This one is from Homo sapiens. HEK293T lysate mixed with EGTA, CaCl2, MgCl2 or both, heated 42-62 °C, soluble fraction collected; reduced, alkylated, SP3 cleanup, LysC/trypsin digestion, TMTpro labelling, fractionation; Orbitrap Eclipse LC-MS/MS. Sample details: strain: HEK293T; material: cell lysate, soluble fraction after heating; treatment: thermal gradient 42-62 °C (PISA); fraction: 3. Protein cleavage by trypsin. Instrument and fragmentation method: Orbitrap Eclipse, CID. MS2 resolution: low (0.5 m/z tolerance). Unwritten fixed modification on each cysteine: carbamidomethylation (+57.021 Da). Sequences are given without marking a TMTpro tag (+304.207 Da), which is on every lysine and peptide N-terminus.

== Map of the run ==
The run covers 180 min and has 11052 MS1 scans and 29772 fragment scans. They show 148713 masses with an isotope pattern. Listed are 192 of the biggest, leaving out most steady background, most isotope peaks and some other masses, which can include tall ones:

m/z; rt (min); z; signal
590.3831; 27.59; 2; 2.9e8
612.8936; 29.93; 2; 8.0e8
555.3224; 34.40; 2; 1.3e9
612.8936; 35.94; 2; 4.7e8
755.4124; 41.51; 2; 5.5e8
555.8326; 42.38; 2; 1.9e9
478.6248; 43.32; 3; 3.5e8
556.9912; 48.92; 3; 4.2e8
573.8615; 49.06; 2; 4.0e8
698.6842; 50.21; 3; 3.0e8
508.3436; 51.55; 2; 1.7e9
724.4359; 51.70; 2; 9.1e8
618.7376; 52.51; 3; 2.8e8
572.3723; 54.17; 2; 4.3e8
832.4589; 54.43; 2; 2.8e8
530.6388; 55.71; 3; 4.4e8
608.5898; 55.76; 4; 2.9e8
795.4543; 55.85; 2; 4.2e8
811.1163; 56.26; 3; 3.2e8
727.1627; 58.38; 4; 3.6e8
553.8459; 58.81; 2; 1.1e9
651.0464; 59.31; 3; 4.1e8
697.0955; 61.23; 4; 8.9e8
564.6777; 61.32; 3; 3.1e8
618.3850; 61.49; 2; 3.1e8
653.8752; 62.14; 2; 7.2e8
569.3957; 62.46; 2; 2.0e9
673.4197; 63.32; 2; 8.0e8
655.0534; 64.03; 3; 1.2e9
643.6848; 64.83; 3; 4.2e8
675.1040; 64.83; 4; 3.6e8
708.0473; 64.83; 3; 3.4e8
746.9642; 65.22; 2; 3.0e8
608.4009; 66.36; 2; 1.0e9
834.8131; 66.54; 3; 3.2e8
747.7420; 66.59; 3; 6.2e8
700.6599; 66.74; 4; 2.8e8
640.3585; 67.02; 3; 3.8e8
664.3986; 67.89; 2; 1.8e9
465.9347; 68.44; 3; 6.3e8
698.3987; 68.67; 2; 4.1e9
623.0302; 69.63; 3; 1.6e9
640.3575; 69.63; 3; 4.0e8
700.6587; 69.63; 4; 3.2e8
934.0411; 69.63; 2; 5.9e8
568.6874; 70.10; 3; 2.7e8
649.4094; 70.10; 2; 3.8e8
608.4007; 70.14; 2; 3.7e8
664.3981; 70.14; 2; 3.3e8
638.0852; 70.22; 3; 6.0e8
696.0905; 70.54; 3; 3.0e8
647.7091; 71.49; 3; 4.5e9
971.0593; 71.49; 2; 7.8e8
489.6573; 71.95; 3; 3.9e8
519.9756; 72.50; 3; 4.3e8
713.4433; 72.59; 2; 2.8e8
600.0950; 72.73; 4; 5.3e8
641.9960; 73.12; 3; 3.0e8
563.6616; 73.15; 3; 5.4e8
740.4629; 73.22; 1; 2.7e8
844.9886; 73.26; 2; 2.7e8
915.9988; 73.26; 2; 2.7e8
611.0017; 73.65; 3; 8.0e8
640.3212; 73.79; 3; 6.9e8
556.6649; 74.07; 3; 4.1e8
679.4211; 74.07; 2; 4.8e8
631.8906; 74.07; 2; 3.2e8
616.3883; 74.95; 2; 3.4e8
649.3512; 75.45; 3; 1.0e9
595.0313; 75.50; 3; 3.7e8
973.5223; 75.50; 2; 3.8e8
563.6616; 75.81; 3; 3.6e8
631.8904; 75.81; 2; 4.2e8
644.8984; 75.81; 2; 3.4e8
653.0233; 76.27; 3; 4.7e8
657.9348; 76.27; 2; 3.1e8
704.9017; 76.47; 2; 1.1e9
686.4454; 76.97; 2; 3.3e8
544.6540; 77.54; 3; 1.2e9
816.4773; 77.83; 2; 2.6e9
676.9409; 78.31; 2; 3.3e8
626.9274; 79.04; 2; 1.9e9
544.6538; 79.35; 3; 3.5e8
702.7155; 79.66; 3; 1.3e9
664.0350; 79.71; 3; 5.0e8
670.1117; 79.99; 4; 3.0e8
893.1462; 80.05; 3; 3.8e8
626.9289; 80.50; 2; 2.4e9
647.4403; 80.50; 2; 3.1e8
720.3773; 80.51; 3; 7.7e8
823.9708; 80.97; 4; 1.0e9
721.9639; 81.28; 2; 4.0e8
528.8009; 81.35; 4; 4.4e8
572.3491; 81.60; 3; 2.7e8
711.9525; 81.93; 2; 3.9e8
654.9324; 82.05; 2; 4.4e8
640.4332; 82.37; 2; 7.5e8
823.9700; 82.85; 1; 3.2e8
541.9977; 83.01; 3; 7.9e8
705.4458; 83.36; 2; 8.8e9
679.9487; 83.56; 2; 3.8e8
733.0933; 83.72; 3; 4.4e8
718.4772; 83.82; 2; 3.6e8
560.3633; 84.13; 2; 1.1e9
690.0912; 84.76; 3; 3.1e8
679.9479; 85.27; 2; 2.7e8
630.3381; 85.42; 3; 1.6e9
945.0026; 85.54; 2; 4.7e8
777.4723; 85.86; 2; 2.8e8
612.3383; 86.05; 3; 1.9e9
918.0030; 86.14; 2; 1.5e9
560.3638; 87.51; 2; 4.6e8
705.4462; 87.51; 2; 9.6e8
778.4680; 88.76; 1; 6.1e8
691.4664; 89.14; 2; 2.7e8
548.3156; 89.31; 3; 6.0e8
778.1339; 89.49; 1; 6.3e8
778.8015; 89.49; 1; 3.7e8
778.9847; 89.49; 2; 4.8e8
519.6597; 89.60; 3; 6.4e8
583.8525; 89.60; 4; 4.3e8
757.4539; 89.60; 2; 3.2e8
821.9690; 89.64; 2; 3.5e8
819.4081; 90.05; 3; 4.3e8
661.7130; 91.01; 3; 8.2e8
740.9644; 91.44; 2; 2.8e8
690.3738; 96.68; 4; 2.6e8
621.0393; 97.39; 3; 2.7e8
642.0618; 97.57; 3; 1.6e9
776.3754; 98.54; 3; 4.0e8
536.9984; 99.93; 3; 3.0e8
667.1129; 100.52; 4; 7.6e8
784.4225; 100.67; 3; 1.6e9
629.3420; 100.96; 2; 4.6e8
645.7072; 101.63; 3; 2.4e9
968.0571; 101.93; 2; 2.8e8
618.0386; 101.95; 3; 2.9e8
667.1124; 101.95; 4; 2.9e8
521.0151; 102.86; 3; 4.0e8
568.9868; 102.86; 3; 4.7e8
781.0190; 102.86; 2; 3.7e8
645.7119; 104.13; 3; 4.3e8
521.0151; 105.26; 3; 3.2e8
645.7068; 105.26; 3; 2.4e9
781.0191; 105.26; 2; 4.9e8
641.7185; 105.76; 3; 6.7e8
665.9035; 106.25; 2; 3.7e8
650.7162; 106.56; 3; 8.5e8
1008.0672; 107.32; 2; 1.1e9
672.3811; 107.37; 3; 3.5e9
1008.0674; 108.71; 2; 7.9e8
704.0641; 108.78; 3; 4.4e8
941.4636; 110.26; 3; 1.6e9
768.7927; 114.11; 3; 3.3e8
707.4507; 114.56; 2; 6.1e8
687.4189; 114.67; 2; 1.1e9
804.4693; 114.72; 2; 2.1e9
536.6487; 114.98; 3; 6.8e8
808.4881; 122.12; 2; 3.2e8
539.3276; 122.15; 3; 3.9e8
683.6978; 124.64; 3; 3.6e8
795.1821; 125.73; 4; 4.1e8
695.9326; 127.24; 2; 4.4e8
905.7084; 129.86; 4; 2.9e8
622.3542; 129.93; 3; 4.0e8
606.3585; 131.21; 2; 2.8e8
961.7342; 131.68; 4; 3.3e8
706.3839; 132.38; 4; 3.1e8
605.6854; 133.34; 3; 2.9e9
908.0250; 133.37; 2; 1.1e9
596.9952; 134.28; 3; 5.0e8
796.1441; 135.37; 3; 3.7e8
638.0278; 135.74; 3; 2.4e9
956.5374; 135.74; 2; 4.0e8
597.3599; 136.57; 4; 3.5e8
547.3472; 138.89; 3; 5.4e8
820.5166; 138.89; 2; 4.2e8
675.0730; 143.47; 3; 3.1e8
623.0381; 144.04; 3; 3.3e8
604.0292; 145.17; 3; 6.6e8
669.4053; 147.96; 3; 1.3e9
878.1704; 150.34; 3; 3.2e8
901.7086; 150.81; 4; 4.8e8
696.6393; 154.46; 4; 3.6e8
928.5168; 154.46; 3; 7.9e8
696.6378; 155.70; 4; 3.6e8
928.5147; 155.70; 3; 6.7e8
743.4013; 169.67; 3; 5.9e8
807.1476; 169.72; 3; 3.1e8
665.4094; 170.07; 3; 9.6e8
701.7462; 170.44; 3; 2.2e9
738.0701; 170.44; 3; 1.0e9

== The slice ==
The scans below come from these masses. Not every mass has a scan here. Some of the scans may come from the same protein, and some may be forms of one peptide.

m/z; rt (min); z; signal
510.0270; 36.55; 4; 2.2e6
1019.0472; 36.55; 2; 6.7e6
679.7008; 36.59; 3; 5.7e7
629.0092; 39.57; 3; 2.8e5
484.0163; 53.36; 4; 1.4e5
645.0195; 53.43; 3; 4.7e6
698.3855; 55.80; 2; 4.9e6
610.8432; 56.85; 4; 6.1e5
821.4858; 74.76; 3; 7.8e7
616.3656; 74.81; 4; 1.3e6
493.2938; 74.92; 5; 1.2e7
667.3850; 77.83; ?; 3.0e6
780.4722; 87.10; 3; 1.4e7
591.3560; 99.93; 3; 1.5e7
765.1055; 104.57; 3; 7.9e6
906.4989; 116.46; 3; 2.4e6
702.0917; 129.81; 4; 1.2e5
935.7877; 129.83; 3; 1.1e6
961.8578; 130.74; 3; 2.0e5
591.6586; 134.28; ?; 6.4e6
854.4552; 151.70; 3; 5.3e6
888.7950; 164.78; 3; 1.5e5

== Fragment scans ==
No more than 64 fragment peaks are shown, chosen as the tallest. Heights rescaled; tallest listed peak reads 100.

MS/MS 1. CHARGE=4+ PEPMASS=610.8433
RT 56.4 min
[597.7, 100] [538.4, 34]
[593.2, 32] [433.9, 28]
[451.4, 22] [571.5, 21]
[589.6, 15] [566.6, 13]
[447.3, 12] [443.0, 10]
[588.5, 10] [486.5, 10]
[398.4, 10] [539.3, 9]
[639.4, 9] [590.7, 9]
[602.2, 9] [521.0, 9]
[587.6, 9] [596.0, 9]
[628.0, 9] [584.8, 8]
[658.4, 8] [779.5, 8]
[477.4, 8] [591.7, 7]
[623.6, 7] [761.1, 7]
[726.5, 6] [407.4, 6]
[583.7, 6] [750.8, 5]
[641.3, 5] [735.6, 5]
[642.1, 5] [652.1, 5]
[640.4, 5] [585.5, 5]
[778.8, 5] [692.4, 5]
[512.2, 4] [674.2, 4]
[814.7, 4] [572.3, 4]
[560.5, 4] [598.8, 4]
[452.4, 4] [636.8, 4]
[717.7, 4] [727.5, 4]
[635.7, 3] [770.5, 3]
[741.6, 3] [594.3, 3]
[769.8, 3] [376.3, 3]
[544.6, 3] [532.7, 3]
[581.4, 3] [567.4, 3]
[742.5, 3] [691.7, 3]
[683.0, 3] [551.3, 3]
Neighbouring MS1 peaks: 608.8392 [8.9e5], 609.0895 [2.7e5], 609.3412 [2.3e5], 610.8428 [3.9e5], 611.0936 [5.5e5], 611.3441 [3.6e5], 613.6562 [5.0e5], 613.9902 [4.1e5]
Putative peptide: AAPAPTASSTININTSTSK (very strong)
From: CDK2-associated and cullin domain-containing protein 1 (CACUL1, Q86Y37)
Assigned peaks:
- b1, 376.3
- b2, 447.3
- y1, 451.4
- y1 13C, 452.4
- b9-H2O²⁺, 521.0
- y2, 538.4
- y2 13C, 539.3
- b10-H2O²⁺, 571.5
- b11-H2O²⁺, 628.0
- y3, 639.4
- y3 13C, 640.4

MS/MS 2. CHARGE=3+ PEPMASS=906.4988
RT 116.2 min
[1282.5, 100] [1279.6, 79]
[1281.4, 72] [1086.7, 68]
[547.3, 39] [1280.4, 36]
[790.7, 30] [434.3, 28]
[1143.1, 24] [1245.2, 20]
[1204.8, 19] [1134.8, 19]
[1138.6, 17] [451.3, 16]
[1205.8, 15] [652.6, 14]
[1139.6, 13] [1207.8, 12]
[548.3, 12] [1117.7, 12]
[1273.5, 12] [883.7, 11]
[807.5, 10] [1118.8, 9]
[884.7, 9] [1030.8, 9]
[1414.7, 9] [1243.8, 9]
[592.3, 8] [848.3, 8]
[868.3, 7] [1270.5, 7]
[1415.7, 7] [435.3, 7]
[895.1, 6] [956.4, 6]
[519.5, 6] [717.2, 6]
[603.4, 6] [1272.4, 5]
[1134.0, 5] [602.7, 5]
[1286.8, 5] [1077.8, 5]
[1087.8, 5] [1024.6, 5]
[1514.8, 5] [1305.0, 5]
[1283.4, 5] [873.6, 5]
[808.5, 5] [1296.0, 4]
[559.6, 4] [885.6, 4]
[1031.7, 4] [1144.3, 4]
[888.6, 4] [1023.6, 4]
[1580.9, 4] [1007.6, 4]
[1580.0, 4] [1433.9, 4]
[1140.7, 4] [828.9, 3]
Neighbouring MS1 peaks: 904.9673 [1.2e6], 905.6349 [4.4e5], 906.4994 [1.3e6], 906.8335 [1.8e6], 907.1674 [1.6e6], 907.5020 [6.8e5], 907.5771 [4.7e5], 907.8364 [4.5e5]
Putative peptide: EIPYSEDFEVSSFKK (very strong)
From: Centrosome-associated protein 350 (CEP350, Q5VT06)
Assigned peaks:
- b1, 434.3
- b1 13C, 435.3
- y1, 451.3
- b2, 547.3
- b2 13C, 548.3
- y4²⁺, 559.6
- y6²⁺, 652.6
- y7²⁺, 717.2
- y8²⁺, 790.7
- b4, 807.5
- b4 13C, 808.5
- y9²⁺, 848.3
- y2, 883.7
- b6, 1023.6
- y3, 1030.8
- y3 13C, 1031.7
- y4, 1117.7
- y4 13C, 1118.8
- b7, 1138.6
- b7 13C, 1139.6
- y5, 1204.8
- y5 13C, 1205.8
- y6-NH3, 1286.8
- b9, 1414.7
- b9 13C, 1415.7
- y8, 1580.0
- y8 13C, 1580.9

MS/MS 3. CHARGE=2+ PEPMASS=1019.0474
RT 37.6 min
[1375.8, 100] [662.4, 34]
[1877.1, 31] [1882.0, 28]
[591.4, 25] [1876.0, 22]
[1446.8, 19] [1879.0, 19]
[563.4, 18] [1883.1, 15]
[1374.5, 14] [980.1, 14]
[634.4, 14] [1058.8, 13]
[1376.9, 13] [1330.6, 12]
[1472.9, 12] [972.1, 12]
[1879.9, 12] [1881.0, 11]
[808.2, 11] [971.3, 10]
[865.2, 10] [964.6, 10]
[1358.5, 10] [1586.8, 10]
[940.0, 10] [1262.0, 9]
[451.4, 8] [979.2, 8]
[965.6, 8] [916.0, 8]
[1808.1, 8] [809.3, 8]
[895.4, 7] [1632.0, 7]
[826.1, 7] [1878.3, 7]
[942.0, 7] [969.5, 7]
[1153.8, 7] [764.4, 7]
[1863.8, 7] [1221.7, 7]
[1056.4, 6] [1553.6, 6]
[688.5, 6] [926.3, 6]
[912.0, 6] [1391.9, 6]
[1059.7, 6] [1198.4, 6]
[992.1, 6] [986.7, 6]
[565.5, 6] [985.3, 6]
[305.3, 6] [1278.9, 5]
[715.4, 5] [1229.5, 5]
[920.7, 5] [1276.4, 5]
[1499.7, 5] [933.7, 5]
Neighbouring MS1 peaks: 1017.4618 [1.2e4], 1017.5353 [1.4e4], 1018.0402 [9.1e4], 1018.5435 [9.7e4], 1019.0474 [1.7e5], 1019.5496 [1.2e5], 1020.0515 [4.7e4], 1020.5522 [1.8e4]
Putative peptide: TGQAPGYSYTAANK (very strong)
From: Cytochrome c (CYCS, P99999)
Assigned peaks:
- y1, 451.4
- a3, 563.4
- y2, 565.5
- b3, 591.4
- a4, 634.4
- b4, 662.4
- y10²⁺, 688.5
- y6, 971.3
- y7, 1058.8
- y7 13C, 1059.7
- y8, 1221.7
- b9, 1229.5
- y9, 1278.9
- b10, 1330.6
- y10, 1375.8
- y10 13C, 1376.9
- y11, 1446.8
- b12, 1472.9
- b13, 1586.8
- y13, 1632.0

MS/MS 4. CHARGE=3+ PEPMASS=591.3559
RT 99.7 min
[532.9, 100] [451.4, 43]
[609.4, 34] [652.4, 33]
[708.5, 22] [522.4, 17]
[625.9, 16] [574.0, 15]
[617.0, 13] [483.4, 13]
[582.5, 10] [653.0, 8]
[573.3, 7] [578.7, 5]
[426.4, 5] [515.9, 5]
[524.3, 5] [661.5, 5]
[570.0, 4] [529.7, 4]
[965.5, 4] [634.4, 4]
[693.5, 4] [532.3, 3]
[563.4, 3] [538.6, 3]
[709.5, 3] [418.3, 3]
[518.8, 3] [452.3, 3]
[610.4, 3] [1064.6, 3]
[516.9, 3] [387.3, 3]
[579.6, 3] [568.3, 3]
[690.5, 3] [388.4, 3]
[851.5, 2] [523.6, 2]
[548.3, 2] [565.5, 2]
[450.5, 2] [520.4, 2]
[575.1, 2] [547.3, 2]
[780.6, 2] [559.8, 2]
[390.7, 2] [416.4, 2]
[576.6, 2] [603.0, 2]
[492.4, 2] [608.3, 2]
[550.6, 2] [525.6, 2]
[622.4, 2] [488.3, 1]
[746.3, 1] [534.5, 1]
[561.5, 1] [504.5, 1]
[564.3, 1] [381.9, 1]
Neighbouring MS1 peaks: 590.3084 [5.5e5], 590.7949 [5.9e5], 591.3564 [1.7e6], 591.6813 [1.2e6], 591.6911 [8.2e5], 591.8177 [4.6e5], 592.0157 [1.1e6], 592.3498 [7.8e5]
Putative peptide: LFGSAANVVSAK (very strong)
From: E3 SUMO-protein ligase ZBED1 (ZBED1, O96006)
Assigned peaks:
- b1, 418.3
- b6²⁺, 426.4
- y1, 451.4
- b7²⁺, 483.4
- y2, 522.4
- y2 13C, 523.6
- b2, 565.5
- b9²⁺, 582.5
- y3, 609.4
- y3 13C, 610.4
- b10-H2O²⁺, 617.0
- b10²⁺, 625.9
- b11-H2O²⁺, 652.4
- b11²⁺, 661.5
- y4-H2O, 690.5
- y4, 708.5
- b6, 851.5
- b7, 965.5
- b8, 1064.6

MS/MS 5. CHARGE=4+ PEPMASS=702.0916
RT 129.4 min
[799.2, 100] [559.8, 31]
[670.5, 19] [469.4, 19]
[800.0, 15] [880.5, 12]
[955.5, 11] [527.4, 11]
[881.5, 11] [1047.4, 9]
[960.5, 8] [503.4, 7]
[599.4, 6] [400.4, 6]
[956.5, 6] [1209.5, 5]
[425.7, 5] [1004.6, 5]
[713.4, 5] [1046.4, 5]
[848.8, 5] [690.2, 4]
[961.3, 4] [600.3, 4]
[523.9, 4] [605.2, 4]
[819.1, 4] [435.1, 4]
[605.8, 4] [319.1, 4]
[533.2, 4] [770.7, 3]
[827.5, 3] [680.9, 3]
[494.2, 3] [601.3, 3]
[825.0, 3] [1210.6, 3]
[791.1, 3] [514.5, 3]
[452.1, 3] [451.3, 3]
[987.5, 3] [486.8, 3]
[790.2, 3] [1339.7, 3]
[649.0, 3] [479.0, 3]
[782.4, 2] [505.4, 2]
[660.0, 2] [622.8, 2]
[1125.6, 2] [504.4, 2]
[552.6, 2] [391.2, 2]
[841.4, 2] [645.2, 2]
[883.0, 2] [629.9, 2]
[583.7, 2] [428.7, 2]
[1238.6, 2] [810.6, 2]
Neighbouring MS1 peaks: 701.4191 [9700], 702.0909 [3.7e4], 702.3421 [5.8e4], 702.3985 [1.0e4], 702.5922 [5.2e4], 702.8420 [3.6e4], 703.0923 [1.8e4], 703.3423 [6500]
Putative peptide: FFVTSCYPCPGPNM(ox)NPIALGSR (very strong)
From: BCAS3 microtubule associated cell migration factor (BCAS3, Q9H6U6)
Assigned peaks:
- y3, 319.1
- b1, 452.1
- y5, 503.4
- y5 13C, 504.4
- y13²⁺ or a3, 670.5
- y7, 713.4
- y15²⁺, 799.2
- y8, 827.5
- y16²⁺, 880.5
- y17²⁺, 960.5
- b6, 1046.4
- b15²⁺, 1047.4
- b7, 1209.5
- b7 13C, 1210.6
- y13, 1339.7

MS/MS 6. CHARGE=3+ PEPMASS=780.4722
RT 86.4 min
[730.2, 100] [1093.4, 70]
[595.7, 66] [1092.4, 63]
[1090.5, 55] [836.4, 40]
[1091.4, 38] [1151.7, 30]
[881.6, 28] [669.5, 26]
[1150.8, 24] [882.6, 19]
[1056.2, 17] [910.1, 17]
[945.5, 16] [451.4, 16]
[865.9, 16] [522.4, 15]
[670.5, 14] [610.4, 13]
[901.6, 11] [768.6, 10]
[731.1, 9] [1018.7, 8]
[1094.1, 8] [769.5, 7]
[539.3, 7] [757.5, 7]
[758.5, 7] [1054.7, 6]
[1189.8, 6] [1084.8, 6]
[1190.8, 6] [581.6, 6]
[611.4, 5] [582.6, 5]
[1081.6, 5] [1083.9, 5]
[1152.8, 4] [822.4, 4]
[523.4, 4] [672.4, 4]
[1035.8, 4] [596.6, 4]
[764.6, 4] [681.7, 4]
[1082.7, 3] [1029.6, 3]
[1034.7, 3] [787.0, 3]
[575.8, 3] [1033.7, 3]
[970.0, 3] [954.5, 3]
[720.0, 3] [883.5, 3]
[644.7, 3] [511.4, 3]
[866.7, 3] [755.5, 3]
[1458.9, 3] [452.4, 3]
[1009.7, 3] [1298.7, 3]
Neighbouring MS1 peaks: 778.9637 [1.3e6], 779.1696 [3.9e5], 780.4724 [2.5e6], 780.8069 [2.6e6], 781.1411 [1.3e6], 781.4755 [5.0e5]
Putative peptide: PHAFKPGDLVFAK (very strong)
From: Hepatoma-derived growth factor-related protein 2 (HDGFL2, Q7Z4V5)
Assigned peaks:
- y1, 451.4
- y1 13C, 452.4
- a2, 511.4
- y2, 522.4
- y2 13C, 523.4
- b2, 539.3
- b5²⁺, 595.7
- b3, 610.4
- b3 13C, 611.4
- y3, 669.5
- y3 13C, 670.5
- b7²⁺, 672.4
- b8²⁺, 730.2
- b4, 757.5
- y4, 768.6
- b10²⁺, 836.4
- y10²⁺, 865.9
- y5, 881.6
- y5 13C, 882.6
- b12²⁺, 945.5
- y8, 1150.8
- b5, 1189.8
- b8, 1458.9

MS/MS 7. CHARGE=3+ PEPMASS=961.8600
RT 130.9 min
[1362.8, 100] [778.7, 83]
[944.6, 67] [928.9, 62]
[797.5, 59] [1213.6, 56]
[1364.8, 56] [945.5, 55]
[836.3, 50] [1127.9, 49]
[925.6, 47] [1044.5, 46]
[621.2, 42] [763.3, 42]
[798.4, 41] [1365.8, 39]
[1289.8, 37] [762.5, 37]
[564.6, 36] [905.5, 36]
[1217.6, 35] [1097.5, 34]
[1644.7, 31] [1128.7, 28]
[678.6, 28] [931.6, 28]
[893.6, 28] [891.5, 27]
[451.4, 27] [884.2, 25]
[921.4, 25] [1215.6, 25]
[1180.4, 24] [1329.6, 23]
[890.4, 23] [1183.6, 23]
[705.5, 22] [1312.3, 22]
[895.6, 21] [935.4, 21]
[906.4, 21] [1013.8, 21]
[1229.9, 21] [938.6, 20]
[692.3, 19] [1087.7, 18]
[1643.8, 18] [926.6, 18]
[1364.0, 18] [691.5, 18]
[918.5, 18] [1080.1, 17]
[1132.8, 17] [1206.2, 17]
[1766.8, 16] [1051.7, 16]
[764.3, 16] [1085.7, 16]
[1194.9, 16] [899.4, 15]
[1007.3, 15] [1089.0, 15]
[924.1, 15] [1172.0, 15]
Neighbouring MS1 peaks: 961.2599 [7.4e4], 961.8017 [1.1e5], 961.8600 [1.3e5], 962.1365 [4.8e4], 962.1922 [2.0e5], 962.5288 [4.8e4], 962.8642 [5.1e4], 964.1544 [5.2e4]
Putative peptide: TLYDFPGN(deam)DAEDLPFKK (strong); alternatively TLYDFPGNDAEDLPFKK isolated at M+1 (very weak)
The extra dalton could be deamidation or an isotope peak.
From: Crk-like protein (CRKL, P46109)
Assigned peaks, assuming the first:
- y1, 451.4
- y4²⁺, 564.6
- y5²⁺, 621.2
- y6²⁺, 678.6
- b10-H2O²⁺, 691.5
- y8²⁺, 778.7
- b4, 797.5
- y9²⁺, 836.3
- y10²⁺, 893.6
- b14-H2O²⁺, 918.5
- b5, 944.6
- y13²⁺, 1044.5
- y4, 1127.9
- y4 13C, 1128.7
- b8, 1213.6
- b16²⁺, 1217.6
- b12, 1643.8

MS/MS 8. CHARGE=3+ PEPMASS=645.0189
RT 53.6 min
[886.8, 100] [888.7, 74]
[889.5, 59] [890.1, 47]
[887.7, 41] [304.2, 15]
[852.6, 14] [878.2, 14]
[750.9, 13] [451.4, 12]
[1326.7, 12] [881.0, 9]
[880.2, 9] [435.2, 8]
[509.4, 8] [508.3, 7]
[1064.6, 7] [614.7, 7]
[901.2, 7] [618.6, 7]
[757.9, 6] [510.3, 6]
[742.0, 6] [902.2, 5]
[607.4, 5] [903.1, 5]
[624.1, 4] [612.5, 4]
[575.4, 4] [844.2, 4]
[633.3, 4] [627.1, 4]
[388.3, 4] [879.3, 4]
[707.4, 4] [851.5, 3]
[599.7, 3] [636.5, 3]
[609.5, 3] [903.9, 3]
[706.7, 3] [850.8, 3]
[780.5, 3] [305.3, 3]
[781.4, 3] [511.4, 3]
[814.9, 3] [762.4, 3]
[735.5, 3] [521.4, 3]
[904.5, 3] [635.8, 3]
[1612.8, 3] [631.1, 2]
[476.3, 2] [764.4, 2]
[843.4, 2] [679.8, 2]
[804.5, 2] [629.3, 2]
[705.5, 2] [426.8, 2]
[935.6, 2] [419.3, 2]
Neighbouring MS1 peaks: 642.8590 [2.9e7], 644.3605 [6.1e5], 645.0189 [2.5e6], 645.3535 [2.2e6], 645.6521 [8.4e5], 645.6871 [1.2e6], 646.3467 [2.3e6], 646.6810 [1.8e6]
Putative peptide: NGVCSLEFDRK (strong)
From: Dynein axonemal assembly factor 10 (DNAAF10, Q96MX6)
Assigned peaks:
- y2²⁺, 304.2
- b1, 419.3
- y4²⁺, 435.2
- y1, 451.4
- b2, 476.3
- b3, 575.4
- y2, 607.4
- y3-NH3, 705.5
- b4, 735.5
- b10²⁺, 742.0
- y10²⁺, 757.9
- b5-H2O, 804.5
- y4-H2O, 851.5
- y4-NH3, 852.6
- b6, 935.6
- b7, 1064.6
- b9, 1326.7

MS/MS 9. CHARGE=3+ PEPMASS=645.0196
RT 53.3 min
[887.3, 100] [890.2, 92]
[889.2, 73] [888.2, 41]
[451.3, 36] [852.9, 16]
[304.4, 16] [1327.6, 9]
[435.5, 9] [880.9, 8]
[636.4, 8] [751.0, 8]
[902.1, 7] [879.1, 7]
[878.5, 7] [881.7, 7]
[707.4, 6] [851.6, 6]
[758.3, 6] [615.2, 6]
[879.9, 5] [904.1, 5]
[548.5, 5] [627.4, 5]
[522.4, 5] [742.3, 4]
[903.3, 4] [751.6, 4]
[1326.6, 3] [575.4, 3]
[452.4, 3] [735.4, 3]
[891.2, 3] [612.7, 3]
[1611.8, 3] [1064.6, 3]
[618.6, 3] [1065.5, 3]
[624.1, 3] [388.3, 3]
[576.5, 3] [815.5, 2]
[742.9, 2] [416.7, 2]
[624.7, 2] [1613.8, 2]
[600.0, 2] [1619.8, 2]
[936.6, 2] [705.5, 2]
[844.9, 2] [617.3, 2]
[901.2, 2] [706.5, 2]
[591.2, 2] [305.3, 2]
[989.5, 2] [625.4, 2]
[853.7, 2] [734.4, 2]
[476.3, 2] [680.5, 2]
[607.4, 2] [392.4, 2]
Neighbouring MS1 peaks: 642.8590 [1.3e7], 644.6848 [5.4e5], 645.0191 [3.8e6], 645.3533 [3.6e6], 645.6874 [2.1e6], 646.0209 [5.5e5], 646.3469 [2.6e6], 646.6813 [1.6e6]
Same precursor as scan 8 and at about the same time. Recurring here: scan 8's b3, b4, b7, b9, y1, y2, y2²⁺ and y4²⁺.
Putative peptide: NGVCSLEFDRK (strong)
From: Dynein axonemal assembly factor 10 (DNAAF10, Q96MX6)
Assigned peaks:
- y2²⁺, 304.4
- y4²⁺, 435.5
- y1, 451.3
- y1 13C, 452.4
- b2, 476.3
- b3, 575.4
- y7²⁺, 600.0
- y2, 607.4
- a4, 707.4
- b4, 735.4
- y4-H2O, 851.6
- b7, 1064.6
- b9, 1326.6

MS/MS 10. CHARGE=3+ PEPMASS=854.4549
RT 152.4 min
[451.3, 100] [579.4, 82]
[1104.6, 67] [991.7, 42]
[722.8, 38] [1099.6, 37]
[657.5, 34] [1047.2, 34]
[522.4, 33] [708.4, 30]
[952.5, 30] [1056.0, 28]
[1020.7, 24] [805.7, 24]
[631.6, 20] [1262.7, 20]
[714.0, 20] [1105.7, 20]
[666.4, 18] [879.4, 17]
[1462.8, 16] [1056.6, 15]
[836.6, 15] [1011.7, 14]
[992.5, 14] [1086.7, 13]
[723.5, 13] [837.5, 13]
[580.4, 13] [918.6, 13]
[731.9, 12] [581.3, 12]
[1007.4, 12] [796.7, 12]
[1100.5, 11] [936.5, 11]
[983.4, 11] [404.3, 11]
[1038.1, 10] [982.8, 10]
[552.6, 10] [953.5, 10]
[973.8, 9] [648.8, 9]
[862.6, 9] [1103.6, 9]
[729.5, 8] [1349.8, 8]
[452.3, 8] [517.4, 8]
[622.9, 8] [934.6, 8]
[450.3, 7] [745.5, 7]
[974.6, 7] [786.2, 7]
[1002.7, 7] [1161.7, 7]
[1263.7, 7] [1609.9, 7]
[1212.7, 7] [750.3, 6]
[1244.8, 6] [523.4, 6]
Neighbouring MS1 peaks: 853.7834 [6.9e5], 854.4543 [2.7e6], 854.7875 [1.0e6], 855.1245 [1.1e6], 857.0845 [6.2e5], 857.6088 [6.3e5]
Putative peptide: VLNNM(ox)EIGASLFDEEGAK (very strong)
From: Phosphoglycerate kinase 2 (PGK2, P07205)
Assigned peaks:
- b1, 404.3
- y1, 451.3
- y1 13C, 452.3
- b2, 517.4
- y2, 522.4
- y2 13C, 523.4
- y3, 579.4
- y3 13C, 580.4
- b9-H2O²⁺, 622.9
- b10-H2O²⁺, 666.4
- y4, 708.4
- b11-H2O²⁺, 722.8
- b11²⁺, 731.9
- b4, 745.5
- b12-H2O²⁺, 796.7
- b12²⁺, 805.7
- y5, 837.5
- b14-H2O²⁺, 918.6
- y6-H2O, 934.6
- y6, 952.5
- y6 13C, 953.5
- b15²⁺, 991.7
- b16-H2O²⁺, 1011.7
- b16²⁺, 1020.7
- b17-H2O²⁺, 1047.2
- b17²⁺, 1056.0
- y7, 1099.6
- y7 13C, 1100.5
- y8, 1212.7
- b9-H2O, 1244.8
- b9, 1262.7
- b9 13C, 1263.7
- b10, 1349.8
- b11, 1462.8
- b12, 1609.9

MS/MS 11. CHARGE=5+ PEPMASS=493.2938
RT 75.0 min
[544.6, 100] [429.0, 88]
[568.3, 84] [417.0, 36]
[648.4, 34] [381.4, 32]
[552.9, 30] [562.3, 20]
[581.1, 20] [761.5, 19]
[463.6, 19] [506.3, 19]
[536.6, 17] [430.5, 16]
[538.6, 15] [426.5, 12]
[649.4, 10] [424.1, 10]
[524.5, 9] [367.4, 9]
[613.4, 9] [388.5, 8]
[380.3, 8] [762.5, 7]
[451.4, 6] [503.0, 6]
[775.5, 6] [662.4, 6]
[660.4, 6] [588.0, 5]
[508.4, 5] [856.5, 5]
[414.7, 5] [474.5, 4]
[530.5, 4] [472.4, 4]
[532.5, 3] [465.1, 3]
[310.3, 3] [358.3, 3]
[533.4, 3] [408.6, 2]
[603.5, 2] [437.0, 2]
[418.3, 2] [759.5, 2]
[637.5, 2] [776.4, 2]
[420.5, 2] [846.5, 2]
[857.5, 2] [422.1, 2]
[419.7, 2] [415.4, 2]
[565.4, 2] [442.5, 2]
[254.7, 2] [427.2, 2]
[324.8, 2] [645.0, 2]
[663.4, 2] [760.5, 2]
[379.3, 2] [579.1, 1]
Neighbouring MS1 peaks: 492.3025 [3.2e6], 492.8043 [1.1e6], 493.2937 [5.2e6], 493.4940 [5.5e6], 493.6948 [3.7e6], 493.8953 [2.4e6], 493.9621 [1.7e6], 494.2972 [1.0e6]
Putative peptide: IDDIADGAVKPPPNK (very strong)
From: Hepatoma-derived growth factor-related protein 2 (HDGFL2, Q7Z4V5)
Assigned peaks:
- b4²⁺, 381.4
- b5²⁺, 417.0
- b1, 418.3
- y5²⁺, 429.0
- y1, 451.4
- y7³⁺, 463.6
- y9³⁺, 506.3
- b8²⁺, 538.6
- y10³⁺, 544.6
- y2, 565.4
- y11³⁺, 568.3
- b3, 648.4
- b3 13C, 649.4
- y3, 662.4
- y3 13C, 663.4
- y4, 759.5
- b4, 761.5
- b4 13C, 762.5
- y5, 856.5
- y5 13C, 857.5

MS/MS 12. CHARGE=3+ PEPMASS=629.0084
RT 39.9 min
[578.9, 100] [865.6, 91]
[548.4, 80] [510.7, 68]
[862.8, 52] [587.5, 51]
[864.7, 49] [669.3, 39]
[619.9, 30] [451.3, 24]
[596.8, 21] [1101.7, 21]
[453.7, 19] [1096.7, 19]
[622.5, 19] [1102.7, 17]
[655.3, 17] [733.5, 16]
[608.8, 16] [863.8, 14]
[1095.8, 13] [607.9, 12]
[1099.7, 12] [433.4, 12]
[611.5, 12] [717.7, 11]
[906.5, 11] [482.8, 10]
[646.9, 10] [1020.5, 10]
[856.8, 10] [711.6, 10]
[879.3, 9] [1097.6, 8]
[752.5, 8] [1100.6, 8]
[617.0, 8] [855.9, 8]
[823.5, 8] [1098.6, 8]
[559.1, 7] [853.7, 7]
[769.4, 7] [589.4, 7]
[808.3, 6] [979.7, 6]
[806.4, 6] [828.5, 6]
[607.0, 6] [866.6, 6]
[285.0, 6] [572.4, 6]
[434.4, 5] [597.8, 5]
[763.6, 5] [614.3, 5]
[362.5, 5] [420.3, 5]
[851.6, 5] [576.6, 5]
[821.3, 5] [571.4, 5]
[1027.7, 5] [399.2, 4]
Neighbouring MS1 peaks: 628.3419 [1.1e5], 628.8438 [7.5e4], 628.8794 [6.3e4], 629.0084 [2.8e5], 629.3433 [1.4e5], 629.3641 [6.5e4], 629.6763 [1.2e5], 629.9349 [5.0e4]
Putative peptide: TTDFHNPGYPK (very strong)
From: Protein FAM83D (FAM83D, Q9H4H8)
Assigned peaks:
- y5²⁺ or y1-H2O, 433.4
- y1, 451.3
- b5²⁺, 453.7
- b6²⁺, 510.7
- y2, 548.4
- b8-H2O²⁺, 578.9
- b3, 622.5
- b9²⁺, 669.3
- y3, 711.6
- b10²⁺, 717.7
- b4, 769.4
- y5, 865.6
- y5 13C, 866.6
- b5, 906.5
- y6, 979.7
- b6, 1020.5
- y7-NH3 or b7-H2O, 1099.7

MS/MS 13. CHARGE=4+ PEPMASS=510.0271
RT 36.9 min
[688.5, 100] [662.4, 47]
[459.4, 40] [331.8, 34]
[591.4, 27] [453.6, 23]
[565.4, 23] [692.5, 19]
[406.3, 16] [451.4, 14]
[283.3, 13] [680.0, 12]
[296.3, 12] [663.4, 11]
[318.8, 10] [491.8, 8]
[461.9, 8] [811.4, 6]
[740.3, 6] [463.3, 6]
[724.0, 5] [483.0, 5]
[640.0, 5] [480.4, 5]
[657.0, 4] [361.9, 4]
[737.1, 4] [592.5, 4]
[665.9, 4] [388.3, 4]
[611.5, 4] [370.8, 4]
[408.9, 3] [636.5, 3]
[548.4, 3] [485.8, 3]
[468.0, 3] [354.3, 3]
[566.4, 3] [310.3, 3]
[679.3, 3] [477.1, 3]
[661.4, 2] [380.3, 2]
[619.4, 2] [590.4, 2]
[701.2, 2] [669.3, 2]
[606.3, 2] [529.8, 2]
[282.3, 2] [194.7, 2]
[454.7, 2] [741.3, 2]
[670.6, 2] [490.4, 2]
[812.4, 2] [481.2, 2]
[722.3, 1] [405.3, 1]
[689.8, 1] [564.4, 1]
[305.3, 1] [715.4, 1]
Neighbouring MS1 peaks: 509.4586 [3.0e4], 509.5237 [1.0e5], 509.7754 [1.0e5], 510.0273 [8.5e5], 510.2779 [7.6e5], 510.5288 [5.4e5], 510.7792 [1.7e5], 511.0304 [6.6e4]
The same neutral mass as scan 3, in a different charge state. Shared peaks include scan 3's b3, b4, y1, y2 and y10²⁺.
Putative peptide: TGQAPGYSYTAANK (very strong)
From: Cytochrome c (CYCS, P99999)
Assigned peaks:
- y2²⁺, 283.3
- b3²⁺, 296.3
- y3²⁺, 318.8
- b4²⁺, 331.8
- y4²⁺, 354.3
- b1, 406.3
- y1, 451.4
- b2, 463.3
- y2-NH3, 548.4
- y2, 565.4
- y2 13C, 566.4
- b3, 591.4
- b3 13C, 592.5
- y8²⁺, 611.5
- y3-NH3, 619.4
- y3, 636.5
- y9²⁺, 640.0
- b4, 662.4
- b4 13C, 663.4
- b10²⁺, 665.9
- y10²⁺, 688.5
- b11-H2O²⁺, 692.5
- y11²⁺, 724.0
- b12²⁺, 737.1

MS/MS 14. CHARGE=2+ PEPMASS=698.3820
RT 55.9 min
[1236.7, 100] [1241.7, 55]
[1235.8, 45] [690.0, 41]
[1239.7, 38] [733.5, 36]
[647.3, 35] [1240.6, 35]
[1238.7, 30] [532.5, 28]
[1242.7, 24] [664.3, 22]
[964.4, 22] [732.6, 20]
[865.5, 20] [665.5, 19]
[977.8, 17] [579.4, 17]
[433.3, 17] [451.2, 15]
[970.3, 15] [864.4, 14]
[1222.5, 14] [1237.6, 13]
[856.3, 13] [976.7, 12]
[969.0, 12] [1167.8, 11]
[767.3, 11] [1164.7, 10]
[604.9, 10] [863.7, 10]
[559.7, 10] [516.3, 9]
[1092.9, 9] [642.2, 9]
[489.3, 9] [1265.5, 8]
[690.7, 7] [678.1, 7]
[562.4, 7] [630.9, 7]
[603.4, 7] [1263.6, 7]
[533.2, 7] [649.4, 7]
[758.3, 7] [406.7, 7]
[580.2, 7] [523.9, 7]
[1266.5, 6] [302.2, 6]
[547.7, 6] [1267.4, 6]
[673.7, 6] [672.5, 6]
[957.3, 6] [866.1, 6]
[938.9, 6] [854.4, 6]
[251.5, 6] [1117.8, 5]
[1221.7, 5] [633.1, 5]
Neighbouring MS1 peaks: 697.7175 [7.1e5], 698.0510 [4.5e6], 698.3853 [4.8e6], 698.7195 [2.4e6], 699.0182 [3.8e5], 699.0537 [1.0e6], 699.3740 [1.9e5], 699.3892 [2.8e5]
Putative peptide: QVAEMLSASR (very strong)
From: E3 SUMO-protein ligase ZBED1 (ZBED1, O96006)
Assigned peaks:
- b1, 433.3
- y5-NH3, 516.3
- b2, 532.5
- y5, 533.2
- b3, 603.4
- y6-NH3, 647.3
- y6, 664.3
- b4, 732.6
- b5, 863.7
- y8, 864.4
- b6, 976.7
- b8-NH3, 1117.8
- b9, 1221.7

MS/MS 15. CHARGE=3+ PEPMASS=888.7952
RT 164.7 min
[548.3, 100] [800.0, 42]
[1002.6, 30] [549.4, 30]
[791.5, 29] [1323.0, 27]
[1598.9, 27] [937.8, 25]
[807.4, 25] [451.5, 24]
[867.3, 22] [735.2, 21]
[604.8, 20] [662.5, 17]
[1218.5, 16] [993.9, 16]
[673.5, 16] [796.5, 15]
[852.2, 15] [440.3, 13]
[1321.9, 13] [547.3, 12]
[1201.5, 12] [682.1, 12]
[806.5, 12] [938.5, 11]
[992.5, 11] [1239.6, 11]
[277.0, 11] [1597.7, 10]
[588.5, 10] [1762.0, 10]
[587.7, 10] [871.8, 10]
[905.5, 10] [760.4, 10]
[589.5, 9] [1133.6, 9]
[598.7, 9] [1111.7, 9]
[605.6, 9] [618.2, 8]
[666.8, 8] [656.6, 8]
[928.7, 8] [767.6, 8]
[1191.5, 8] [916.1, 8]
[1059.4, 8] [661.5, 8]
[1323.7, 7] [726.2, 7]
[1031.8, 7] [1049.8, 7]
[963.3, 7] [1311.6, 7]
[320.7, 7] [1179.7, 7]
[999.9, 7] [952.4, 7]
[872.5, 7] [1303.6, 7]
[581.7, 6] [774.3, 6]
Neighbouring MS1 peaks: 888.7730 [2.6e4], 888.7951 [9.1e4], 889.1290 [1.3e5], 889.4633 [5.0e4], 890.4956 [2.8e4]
Putative peptide: GIIW(diox)GEDTLM(ox)EYLENPK (strong)
From: Cytochrome c (CYCS, P99999)
Assigned peaks:
- y1, 451.5
- y2, 548.3
- y2 13C, 549.4
- b3, 588.5
- b8²⁺, 604.8
- b9²⁺, 661.5
- y3, 662.5
- b10²⁺, 735.2
- y4, 791.5
- b4, 806.5
- b13-H2O²⁺, 928.7
- b13²⁺, 937.8
- b6, 992.5
- b15²⁺, 1059.4
- y7-NH3, 1179.7
- b9-H2O, 1303.6
- b9, 1321.9
- b11, 1597.7

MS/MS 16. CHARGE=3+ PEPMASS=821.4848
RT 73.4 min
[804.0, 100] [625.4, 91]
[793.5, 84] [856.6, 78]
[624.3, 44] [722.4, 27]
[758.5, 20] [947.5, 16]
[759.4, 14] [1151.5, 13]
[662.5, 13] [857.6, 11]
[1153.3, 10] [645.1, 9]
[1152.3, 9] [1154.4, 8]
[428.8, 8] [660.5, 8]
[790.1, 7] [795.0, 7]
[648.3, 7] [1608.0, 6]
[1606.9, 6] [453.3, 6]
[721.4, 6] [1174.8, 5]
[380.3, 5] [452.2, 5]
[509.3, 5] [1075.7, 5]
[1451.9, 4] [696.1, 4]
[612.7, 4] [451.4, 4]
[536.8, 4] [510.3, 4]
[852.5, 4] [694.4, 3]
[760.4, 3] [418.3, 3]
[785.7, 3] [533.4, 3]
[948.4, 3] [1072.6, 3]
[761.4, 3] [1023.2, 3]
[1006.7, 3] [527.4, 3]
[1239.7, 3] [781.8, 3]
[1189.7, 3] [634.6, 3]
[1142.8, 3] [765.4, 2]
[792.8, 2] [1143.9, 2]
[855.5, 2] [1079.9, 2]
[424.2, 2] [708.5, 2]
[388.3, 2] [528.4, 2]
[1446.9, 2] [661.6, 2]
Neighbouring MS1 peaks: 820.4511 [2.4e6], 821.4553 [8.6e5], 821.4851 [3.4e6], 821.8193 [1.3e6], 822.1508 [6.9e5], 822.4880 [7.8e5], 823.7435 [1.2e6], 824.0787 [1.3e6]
Same neutral mass as scan 11, in a different charge state, but 2 min earlier. Shared peaks include that scan's b1, b3, y1, y3, y4, y5 and y5²⁺.
Putative peptide: IDDIADGAVKPPPNK (very strong)
From: Hepatoma-derived growth factor-related protein 2 (HDGFL2, Q7Z4V5)
Assigned peaks:
- y4²⁺, 380.3
- b1, 418.3
- y5²⁺, 428.8
- y1, 451.4
- b2, 533.4
- y6²⁺, 645.1
- b3, 648.3
- y3, 662.5
- y7²⁺, 694.4
- y9²⁺, 758.5
- y4, 759.4
- y4 13C, 760.4
- b10-H2O²⁺, 795.0
- b10²⁺, 804.0
- b11²⁺, 852.5
- y5, 856.6
- y5 13C, 857.6
- b6, 947.5
- b6 13C, 948.4
- b14²⁺, 1006.7
- y14²⁺, 1023.2
- b8, 1075.7
- b9, 1174.8
- b10, 1606.9
- b10 13C, 1608.0

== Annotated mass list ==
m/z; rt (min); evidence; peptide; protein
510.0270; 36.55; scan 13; TGQAPGYSYTAANK; CYCS
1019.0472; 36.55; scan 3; TGQAPGYSYTAANK; CYCS
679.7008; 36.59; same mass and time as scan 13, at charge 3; TGQAPGYSYTAANK; CYCS
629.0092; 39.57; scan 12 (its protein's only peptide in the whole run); TTDFHNPGYPK; FAM83D (rests on one peptide)
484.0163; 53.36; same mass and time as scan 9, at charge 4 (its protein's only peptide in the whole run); NGVCSLEFDRK; DNAAF10 (rests on one peptide)
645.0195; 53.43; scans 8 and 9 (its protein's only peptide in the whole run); NGVCSLEFDRK; DNAAF10 (rests on one peptide)
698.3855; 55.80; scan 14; QVAEMLSASR; ZBED1
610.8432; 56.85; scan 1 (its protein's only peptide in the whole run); AAPAPTASSTININTSTSK; CACUL1 (rests on one peptide)
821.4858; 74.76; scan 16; IDDIADGAVKPPPNK; HDGFL2
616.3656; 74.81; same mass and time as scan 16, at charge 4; IDDIADGAVKPPPNK; HDGFL2
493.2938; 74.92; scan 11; IDDIADGAVKPPPNK; HDGFL2
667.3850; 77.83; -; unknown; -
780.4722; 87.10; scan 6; PHAFKPGDLVFAK; HDGFL2
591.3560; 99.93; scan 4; LFGSAANVVSAK; ZBED1
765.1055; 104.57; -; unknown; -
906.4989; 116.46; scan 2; EIPYSEDFEVSSFKK; CEP350
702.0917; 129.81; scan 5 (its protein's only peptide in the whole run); FFVTSCYPCPGPNM(ox)NPIALGSR; BCAS3 (rests on one peptide)
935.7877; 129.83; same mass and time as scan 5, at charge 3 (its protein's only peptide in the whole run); FFVTSCYPCPGPNM(ox)NPIALGSR; BCAS3 (rests on one peptide)
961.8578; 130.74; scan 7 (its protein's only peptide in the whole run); TLYDFPGN(deam)DAEDLPFKK; CRKL (rests on one peptide)
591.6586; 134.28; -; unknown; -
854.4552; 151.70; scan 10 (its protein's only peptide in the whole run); VLNNM(ox)EIGASLFDEEGAK; PGK2 (rests on one peptide)
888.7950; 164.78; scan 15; GIIW(diox)GEDTLM(ox)EYLENPK; CYCS

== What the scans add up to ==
- Scans 3, 13 and 15: 2 peptides of Cytochrome c (CYCS, P99999). These scans cover residues 41-54 and 57-73 of its 105 residues.
- Scans 4 and 14: 2 peptides of E3 SUMO-protein ligase ZBED1 (ZBED1, O96006). These scans cover residues 406-415 and 621-632 of its 694 residues.
- Scans 6, 11 and 16: 2 peptides of Hepatoma-derived growth factor-related protein 2 (HDGFL2, Q7Z4V5). These scans cover residues 2-14 and 25-39 of its 671 residues.